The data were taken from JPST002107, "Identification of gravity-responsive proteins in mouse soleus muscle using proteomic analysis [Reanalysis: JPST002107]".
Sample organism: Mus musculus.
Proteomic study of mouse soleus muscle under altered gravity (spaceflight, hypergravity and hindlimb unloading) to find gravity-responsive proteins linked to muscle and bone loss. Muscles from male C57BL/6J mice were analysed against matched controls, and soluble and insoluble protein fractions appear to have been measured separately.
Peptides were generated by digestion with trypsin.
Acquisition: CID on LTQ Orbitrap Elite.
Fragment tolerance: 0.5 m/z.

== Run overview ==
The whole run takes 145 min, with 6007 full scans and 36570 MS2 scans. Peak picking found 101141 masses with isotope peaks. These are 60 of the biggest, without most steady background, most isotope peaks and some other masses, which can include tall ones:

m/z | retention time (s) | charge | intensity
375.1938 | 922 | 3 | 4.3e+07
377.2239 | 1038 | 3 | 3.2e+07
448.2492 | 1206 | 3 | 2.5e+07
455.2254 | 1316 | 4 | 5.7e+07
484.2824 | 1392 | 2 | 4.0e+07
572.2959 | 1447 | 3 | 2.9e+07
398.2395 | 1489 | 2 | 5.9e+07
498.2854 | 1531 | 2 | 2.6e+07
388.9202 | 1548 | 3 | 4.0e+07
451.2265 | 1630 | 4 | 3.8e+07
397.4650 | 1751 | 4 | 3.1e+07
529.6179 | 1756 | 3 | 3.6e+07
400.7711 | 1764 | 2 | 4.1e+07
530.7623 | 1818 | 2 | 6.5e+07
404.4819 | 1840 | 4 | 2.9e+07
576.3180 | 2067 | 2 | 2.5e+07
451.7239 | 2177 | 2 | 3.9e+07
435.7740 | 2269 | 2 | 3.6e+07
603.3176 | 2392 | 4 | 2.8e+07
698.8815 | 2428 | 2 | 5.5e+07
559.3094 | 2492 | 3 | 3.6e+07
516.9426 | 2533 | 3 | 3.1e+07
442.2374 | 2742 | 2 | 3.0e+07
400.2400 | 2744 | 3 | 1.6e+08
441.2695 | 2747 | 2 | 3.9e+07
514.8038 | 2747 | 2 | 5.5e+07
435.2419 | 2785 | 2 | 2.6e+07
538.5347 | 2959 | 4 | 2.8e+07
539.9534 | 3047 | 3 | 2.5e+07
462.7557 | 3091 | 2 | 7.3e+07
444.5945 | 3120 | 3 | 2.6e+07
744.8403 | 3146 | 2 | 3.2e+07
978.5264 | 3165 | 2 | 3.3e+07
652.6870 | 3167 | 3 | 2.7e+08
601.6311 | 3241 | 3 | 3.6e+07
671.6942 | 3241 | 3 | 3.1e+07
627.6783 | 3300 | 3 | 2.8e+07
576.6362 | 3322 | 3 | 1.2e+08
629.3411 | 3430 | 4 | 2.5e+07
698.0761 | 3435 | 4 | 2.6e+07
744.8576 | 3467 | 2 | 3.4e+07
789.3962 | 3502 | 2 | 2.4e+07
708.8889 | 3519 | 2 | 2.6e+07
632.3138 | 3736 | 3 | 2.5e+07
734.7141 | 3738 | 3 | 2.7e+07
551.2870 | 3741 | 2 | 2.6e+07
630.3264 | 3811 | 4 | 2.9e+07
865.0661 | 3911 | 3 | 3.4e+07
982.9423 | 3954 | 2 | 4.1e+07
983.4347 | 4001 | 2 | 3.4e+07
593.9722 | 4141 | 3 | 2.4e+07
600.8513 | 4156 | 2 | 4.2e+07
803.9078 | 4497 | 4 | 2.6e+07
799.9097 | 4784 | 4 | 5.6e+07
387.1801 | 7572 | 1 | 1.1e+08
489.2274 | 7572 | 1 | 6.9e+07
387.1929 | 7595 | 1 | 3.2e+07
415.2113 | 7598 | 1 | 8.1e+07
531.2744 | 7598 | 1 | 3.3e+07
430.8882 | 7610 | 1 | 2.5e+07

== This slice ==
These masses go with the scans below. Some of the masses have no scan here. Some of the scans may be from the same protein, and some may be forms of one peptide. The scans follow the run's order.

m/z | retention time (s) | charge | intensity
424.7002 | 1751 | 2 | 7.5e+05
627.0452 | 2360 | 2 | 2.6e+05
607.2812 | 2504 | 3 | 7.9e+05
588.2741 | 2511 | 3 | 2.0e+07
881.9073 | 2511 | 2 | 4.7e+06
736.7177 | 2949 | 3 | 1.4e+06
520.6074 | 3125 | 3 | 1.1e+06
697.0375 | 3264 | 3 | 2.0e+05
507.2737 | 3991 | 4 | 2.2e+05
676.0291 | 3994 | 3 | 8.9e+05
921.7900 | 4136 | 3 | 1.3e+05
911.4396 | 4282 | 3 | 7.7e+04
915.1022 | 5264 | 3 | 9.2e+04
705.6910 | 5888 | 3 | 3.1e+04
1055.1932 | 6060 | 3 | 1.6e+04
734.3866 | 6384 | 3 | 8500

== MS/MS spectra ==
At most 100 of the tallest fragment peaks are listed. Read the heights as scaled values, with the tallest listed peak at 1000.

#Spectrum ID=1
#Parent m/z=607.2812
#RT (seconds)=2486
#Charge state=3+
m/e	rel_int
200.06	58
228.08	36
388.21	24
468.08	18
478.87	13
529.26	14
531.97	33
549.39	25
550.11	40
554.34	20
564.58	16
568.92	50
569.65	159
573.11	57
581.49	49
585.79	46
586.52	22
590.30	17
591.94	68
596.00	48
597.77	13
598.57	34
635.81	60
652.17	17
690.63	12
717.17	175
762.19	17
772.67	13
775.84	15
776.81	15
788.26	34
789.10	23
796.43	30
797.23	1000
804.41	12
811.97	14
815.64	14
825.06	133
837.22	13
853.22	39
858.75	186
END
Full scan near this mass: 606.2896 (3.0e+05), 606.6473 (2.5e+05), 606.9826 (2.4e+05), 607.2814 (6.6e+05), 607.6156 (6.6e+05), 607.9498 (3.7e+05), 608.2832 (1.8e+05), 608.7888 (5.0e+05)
Assignment: NIC[Carbamidomethyl]YVITH[Carbamidomethyl]GDAKDQE (0.45); else NIC[Carbamidomethyl]YVITHGD[Carbamidomethyl]AKDQE (0.20)
Explained peaks (first sequence):
200.06  a2
228.08  b2
388.21  b3
549.39  b9-H2O 2+
569.65  y14 3+
585.79  y10 2+
717.17  y12 2+
797.23  y13 2+

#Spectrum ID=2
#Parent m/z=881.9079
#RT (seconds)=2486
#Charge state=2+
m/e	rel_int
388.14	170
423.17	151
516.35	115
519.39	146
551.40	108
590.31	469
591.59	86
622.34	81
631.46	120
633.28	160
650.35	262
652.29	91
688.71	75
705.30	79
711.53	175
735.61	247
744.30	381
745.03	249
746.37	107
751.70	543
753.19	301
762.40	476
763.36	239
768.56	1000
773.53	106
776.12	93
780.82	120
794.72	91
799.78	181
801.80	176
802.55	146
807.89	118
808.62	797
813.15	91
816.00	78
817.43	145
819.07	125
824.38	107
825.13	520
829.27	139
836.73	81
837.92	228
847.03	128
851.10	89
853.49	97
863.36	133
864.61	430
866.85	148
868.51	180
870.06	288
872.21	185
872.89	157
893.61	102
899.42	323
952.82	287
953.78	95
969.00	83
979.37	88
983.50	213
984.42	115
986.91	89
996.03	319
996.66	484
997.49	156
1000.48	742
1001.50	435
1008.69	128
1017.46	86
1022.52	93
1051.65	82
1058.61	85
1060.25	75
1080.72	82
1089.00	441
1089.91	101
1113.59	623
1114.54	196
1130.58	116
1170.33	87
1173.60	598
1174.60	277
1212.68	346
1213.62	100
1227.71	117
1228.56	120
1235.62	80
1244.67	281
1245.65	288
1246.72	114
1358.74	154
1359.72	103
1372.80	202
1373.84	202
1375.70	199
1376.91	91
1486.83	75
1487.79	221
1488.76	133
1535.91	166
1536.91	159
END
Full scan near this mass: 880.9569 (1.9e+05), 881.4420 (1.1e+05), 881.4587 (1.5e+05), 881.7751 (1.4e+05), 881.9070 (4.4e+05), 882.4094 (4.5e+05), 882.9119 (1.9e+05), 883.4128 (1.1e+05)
Assignment: NIC[Carbamidomethyl]YVITHGDAKDQE (0.99)
Explained peaks:
388.14  b3
519.39  y4
551.40  b4
590.31  y5
622.34  a5
633.28  b5-NH3
650.35  b5
688.71  y12 2+
705.30  y6
746.37  b6-NH3
762.40  y7
768.56  y13 2+
808.62  b14 2+
816.00  y14-H2O 2+
825.13  y14 2+
864.61  b7
872.89  p-H2O 2+
899.42  y8
983.50  b8-H2O or y9-NH3
1000.48  y9
1058.61  b9
1113.59  y10
1114.54  y10 isotope
1173.60  b10
1174.60  b10 isotope
1212.68  y11
1213.62  y11 isotope
1244.67  b11
1372.80  b12
1373.84  b12 isotope
1375.70  y12
1487.79  b13
1488.76  b13 isotope

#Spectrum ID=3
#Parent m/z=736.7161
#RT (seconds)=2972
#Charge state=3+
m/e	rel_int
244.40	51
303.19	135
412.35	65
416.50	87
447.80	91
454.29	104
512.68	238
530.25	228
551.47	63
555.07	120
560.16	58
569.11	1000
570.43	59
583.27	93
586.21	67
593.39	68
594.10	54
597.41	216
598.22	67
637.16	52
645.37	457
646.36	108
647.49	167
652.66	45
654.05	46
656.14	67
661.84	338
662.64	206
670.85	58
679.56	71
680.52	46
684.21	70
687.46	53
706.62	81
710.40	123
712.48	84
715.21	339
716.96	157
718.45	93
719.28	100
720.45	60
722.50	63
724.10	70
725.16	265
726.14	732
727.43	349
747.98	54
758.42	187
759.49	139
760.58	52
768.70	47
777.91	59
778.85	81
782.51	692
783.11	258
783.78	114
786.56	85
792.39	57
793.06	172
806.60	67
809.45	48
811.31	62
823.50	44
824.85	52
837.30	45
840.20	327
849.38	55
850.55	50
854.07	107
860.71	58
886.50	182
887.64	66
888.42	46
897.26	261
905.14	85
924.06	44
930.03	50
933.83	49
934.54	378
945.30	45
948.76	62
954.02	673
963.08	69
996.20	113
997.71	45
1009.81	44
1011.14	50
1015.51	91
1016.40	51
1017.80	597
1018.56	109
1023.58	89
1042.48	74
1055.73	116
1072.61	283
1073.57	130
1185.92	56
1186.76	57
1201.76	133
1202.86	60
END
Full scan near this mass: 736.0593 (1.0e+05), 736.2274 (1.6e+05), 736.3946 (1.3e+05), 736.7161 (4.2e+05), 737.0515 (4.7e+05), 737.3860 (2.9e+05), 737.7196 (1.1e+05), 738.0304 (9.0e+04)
Assignment: [Carbamyl]-KKHADTVAELGEQIDNLQR (0.45); else K[Carbamyl]KHADTVAELGEQIDNLQR (0.25); else KK[Carbamyl]HADTVAELGEQIDNLQR (0.10)
Explained peaks (first sequence):
303.19  y2
447.80  b8 2+
512.68  b9 2+
530.25  y4
569.11  b10 2+
593.39  y10 2+
597.41  b11 2+
645.37  y5
646.36  y5 isotope
661.84  b12 2+
716.96  b13-H2O 2+
726.14  b13 2+
758.42  y6
782.51  b14 2+
823.50  b7
840.20  b15 2+
886.50  y7
887.64  y7 isotope
897.26  b16 2+
1015.51  y8
1016.40  y8 isotope
1017.80  b18 2+
1023.58  b9
1072.61  y9
1073.57  y9 isotope

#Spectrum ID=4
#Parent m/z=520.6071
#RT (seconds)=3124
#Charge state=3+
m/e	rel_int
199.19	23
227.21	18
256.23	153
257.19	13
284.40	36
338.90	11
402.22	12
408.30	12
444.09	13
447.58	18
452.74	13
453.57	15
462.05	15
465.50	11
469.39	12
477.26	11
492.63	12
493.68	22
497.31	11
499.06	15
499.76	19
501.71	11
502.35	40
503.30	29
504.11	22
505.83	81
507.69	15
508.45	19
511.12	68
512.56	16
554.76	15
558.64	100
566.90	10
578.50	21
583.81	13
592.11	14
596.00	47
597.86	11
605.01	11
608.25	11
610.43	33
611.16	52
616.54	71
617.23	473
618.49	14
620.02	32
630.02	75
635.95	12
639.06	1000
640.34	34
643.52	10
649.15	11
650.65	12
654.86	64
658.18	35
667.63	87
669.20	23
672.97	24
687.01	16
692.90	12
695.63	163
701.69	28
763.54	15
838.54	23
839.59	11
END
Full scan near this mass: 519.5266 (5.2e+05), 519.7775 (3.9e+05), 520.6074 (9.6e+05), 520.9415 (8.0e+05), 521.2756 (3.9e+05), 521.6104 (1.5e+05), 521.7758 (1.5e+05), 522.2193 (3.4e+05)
Assignment: no peptide assigned

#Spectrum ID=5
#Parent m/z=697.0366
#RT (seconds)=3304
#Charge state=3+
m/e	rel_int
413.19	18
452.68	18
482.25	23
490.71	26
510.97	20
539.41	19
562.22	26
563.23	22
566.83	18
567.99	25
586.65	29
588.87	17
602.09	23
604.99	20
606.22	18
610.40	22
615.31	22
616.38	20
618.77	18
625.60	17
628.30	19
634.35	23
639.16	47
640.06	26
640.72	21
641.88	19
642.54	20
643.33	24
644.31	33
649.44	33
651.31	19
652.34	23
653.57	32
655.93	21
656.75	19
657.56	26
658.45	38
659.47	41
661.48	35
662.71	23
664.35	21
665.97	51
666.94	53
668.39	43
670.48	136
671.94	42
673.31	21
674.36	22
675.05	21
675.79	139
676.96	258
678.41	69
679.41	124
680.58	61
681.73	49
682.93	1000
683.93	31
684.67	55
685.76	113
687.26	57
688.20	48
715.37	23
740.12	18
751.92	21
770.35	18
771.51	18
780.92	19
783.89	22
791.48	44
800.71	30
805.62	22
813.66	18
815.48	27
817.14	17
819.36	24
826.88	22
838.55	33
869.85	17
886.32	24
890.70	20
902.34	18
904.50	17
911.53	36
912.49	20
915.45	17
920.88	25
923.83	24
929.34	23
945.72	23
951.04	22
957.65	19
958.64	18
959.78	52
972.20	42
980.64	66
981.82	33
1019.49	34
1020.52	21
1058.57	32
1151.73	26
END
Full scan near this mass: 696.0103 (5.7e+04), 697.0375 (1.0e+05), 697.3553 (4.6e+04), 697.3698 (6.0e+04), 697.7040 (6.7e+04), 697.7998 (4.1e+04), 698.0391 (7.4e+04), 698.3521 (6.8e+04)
Assignment: K[Carbamyl]ASEKLLGSIDIDHTQYK (0.65); else [Carbamyl]-KASEKLLGSIDIDHTQYK (0.10); else KASEK[Carbamyl]LLGSIDIDHTQYK (0.05)
Explained peaks (first sequence):
791.48  y6
1019.49  y8
1020.52  y8 isotope

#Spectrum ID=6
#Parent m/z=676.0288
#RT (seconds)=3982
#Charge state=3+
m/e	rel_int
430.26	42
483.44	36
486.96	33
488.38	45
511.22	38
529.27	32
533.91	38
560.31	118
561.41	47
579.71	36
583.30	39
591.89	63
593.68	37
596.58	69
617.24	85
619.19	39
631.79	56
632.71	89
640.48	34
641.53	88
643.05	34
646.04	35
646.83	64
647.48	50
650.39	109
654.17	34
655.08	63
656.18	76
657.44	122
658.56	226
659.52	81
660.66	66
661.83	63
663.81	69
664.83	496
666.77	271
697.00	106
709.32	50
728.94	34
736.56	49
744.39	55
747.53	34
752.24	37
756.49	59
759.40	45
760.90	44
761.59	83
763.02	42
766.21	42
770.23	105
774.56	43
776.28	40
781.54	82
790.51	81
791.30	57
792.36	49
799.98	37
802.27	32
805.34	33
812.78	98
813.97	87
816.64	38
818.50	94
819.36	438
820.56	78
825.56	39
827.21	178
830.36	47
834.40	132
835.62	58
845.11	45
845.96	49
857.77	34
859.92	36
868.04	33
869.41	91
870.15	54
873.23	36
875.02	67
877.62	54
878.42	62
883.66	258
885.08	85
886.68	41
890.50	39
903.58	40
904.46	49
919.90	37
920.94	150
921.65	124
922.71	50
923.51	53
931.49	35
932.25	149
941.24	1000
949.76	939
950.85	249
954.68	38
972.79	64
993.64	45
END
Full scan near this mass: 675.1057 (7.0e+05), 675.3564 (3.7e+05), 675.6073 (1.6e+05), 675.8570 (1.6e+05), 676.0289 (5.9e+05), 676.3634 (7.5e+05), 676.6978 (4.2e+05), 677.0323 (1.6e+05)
Assignment: KGSSFQTVSALFRENLNK (0.99)
Explained peaks:
617.24  y5
770.23  b14 2+
827.21  b15 2+
834.40  y14 2+
883.66  b16 2+
920.94  y16 2+
949.76  y17 2+

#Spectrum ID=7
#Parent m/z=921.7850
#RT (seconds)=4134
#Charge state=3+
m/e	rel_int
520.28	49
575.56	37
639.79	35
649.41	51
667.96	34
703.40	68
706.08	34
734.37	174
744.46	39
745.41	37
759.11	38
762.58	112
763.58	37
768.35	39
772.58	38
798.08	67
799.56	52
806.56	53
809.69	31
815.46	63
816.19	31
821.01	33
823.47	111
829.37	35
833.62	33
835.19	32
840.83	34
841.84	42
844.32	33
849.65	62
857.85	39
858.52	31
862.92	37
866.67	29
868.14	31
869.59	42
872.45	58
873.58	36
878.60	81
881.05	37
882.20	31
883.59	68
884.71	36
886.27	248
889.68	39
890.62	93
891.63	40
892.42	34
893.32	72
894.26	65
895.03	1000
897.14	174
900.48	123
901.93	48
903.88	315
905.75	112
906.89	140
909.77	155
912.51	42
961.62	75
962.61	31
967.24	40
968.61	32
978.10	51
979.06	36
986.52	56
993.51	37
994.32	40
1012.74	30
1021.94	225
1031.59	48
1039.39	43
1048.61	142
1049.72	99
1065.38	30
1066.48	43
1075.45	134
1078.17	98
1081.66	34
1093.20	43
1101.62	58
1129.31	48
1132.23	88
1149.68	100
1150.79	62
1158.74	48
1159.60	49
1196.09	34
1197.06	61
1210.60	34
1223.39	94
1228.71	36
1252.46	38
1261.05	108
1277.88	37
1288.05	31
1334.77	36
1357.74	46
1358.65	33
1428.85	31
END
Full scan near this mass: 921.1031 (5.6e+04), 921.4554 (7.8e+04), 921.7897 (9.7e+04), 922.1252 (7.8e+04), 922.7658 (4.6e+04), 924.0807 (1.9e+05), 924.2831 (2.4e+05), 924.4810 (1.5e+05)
Assignment: ELEEISERLEEAGGATSAQ[Deamidated]IEMNKK (0.30); else ELEEISERLEEAGGATSAQIEMNKK at M+1 (0.05)
Explained peaks (first sequence):
520.28  y4
649.41  y5
734.37  b13-H2O 2+
762.58  y6
763.58  y6 isotope
986.52  b8
1075.45  y20 2+
1132.23  y21 2+
1228.71  b10
1261.05  y23 2+
1357.74  b11
1358.65  b11 isotope

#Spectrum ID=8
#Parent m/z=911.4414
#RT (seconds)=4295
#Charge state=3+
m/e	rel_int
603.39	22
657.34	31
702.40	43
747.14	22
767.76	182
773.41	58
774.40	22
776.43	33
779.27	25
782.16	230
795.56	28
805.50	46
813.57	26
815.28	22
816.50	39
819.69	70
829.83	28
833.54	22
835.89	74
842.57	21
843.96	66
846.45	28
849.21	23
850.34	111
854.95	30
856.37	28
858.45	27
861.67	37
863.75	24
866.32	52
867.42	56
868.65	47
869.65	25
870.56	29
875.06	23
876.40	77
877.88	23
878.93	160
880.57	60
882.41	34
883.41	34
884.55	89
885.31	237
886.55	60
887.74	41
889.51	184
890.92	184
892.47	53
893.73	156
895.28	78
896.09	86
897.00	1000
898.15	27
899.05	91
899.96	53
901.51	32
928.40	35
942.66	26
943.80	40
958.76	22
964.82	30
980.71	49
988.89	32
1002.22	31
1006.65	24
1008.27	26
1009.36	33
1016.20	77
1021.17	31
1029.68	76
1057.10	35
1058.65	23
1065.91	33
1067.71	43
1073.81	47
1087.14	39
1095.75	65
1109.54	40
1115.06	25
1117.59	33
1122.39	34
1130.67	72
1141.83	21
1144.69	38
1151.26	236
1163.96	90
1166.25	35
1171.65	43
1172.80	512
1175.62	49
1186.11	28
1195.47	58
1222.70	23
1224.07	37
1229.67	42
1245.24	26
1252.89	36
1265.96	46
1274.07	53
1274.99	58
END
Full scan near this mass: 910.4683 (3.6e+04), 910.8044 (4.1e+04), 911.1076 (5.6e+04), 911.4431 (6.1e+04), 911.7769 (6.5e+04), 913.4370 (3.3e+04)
Assignment: SGVVTDGVKHSMN[Deamidated]PFC[Carbamidomethyl]EIAVEEAVR (0.65)
Explained peaks:
603.39  y5
702.40  y6
767.76  y13 2+
773.41  y7
774.40  y7 isotope
850.34  b16-H2O 2+
1175.62  y10

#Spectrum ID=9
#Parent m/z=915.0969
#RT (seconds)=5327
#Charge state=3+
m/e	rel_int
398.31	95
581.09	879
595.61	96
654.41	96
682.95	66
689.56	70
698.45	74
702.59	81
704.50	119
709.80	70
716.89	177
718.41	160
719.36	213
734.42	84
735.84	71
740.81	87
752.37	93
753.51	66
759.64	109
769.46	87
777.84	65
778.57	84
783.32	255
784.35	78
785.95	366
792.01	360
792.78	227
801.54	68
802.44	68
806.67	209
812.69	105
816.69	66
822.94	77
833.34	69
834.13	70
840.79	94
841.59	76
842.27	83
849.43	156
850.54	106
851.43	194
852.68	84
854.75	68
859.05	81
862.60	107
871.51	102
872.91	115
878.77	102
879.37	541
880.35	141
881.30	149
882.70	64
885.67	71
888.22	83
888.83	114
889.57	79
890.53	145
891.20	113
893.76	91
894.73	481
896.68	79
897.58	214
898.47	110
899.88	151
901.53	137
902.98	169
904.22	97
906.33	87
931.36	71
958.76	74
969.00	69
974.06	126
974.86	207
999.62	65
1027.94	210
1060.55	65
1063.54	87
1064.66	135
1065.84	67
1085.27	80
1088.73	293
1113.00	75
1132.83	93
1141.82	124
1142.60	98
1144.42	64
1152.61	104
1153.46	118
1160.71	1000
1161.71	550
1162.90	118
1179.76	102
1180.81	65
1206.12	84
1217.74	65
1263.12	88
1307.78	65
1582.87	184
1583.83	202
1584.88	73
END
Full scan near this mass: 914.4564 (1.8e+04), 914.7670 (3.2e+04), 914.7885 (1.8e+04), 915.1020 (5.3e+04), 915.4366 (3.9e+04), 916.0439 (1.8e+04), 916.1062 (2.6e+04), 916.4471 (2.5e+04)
Assignment: FSQEEIKN[Deamidated]MWAAFPPDVGGNVDYK (0.40); else FSQEEIKNMWAAFPPDVGGNVDYK at M+1 (0.20); else FSQ[Deamidated]EEIKNMWAAFPPDVGGNVDYK (0.10); else FSQEEIKNMWAAFPPDVGGN[Deamidated]VDYK (0.05)
Explained peaks (first sequence):
581.09  y11 2+
654.41  y12 2+
734.42  b6
752.37  y7
792.01  b13 2+
851.43  y8
862.60  b7
889.57  b15 2+
1063.54  y10
1160.71  y11
1161.71  y11 isotope
1217.74  b22 2+
1307.78  y12
1583.83  b13
1584.88  b13 isotope

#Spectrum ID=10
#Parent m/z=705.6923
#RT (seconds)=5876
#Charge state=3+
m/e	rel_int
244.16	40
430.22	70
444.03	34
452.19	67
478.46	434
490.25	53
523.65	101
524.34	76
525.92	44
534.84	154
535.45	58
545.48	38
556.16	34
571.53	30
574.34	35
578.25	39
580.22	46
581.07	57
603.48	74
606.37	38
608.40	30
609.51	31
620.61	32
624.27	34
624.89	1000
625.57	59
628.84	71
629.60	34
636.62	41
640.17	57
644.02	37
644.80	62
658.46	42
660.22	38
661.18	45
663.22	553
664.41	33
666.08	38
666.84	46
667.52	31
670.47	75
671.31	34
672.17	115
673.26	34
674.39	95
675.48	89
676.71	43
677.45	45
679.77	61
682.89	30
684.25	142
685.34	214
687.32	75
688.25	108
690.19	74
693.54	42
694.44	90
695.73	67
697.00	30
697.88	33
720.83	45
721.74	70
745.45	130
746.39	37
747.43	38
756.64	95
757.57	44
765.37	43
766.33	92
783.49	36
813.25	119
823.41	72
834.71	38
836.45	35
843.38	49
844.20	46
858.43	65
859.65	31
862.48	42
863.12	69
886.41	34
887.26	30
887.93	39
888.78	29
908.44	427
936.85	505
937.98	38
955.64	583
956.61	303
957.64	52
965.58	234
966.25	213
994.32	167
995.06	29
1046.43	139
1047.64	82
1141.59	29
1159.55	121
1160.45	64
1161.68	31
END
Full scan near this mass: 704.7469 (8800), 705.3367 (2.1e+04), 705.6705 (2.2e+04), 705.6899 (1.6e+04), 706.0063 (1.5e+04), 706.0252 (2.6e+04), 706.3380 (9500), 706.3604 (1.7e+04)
Assignment: GADPEDVITGAFK[Carbamidomethyl]VLDPEGK (0.60)
Explained peaks:
244.16  b3
430.22  y4
478.46  b10 2+
624.89  y17 3+
658.46  y6
663.22  y18 3+
684.25  b7
766.33  y14 2+
936.85  y17 2+
955.64  b10
994.32  y18 2+

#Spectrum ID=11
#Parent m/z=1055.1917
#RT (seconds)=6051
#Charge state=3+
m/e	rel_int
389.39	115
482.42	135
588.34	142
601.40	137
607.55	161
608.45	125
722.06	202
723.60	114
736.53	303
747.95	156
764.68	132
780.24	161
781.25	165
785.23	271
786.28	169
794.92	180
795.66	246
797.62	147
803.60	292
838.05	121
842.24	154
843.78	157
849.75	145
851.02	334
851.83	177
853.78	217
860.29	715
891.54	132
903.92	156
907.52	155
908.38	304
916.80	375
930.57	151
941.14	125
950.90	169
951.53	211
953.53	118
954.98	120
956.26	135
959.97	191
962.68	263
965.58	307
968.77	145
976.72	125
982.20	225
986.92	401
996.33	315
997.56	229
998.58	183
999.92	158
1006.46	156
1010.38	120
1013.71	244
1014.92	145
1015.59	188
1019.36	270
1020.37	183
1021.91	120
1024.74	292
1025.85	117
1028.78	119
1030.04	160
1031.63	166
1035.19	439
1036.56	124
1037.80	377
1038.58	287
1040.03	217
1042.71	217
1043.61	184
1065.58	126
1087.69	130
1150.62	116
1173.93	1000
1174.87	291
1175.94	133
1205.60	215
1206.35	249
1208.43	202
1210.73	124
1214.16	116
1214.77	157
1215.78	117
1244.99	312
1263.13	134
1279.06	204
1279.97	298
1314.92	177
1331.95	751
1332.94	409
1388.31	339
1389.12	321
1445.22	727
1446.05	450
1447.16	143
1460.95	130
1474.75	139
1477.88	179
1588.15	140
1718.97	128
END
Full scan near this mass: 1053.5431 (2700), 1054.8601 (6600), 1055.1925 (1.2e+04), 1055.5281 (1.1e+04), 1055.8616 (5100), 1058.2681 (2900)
Assignment: EEATSGKMQGTLEDQIISANPLLEAFGNAK at M+1 (0.70); else EEATSGKMQGTLEDQIISAN[Deamidated]PLLEAFGNAK (0.10)
Explained peaks (first sequence):
389.39  y4
607.55  y6
736.53  y7
803.60  b15 2+
843.78  y16 2+
849.75  y8
860.29  b16 2+
916.80  b17 2+
962.68  y9 or b9
965.58  y18 2+
986.92  b19-H2O 2+
1173.93  y11
1174.87  y11 isotope
1244.99  y12
1279.06  b24 2+
1331.95  y13
1332.94  y13 isotope
1445.22  y14
1446.05  y14 isotope
1460.95  b14-NH3
1477.88  b14
1718.97  b16

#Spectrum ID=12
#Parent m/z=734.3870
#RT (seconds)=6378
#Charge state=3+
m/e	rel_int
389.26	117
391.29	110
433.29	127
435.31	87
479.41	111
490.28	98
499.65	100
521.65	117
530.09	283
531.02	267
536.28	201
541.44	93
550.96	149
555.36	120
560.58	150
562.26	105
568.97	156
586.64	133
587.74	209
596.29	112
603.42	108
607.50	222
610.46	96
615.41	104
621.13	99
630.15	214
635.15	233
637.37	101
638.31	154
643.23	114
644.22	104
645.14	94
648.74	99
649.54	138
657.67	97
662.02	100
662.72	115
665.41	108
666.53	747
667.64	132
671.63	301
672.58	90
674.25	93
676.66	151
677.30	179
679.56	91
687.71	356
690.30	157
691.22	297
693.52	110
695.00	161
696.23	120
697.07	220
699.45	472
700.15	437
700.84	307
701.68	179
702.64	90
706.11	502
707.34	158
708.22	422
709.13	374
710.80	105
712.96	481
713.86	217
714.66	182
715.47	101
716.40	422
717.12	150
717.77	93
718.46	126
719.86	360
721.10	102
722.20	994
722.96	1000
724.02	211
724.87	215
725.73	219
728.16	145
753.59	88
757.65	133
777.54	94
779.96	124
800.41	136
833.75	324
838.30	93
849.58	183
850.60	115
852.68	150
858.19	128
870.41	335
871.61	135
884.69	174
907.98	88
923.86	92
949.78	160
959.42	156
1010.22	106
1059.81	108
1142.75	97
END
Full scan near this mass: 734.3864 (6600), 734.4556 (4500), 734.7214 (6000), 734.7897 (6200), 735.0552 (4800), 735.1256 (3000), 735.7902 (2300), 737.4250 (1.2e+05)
Assignment: GTLEDQIISANPLLEAFGNAK (0.90)
Explained peaks:
389.26  y4
536.28  y5
607.50  y6
666.53  y13 2+
722.96  y14 2+
833.75  b16 2+
849.58  y8
850.60  y8 isotope
870.41  b8

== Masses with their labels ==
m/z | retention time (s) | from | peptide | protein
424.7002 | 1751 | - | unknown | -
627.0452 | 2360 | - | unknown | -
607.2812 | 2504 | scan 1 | NIC[Carbamidomethyl]YVITH[Carbamidomethyl]GDAKDQE (only a guess) | Myl11, if the peptide is right
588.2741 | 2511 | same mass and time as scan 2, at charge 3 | NIC[Carbamidomethyl]YVITHGDAKDQE | Myl11
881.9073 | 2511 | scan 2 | NIC[Carbamidomethyl]YVITHGDAKDQE | Myl11
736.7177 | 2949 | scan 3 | [Carbamyl]-KKHADTVAELGEQIDNLQR (site uncertain) | a variant or close relative of Myh2
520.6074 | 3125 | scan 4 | unknown | -
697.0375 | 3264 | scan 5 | K[Carbamyl]ASEKLLGSIDIDHTQYK (site uncertain) | Myh2 (or a close relative)
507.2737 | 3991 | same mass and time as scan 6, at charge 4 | KGSSFQTVSALFRENLNK | Myh2 (or a close relative)
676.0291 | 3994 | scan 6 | KGSSFQTVSALFRENLNK | Myh2 (or a close relative)
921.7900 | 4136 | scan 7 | ELEEISERLEEAGGATSAQ[Deamidated]IEMNKK (only a guess) | Myh2 (or a close relative), if the peptide is right
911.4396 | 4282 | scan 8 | SGVVTDGVKHSMN[Deamidated]PFC[Carbamidomethyl]EIAVEEAVR (uncertain) | Etfb, if the peptide is right
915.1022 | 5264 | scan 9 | FSQEEIKN[Deamidated]MWAAFPPDVGGNVDYK (only a guess) | Myl11, if the peptide is right
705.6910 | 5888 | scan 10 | GADPEDVITGAFK[Carbamidomethyl]VLDPEGK (uncertain) | Myl11, if the peptide is right
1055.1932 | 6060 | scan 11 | EEATSGKMQGTLEDQIISANPLLEAFGNAK at M+1 (uncertain) | Myh2 (or a close relative), if the peptide is right
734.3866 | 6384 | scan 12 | GTLEDQIISANPLLEAFGNAK | Myh2 (or a close relative)

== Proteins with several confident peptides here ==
- Scans 3, 5, 6 and 12: 4 peptides of Myosin-2 (Myh2, G3UW82) or of its close relatives. Scans 7 and 11 may belong here too.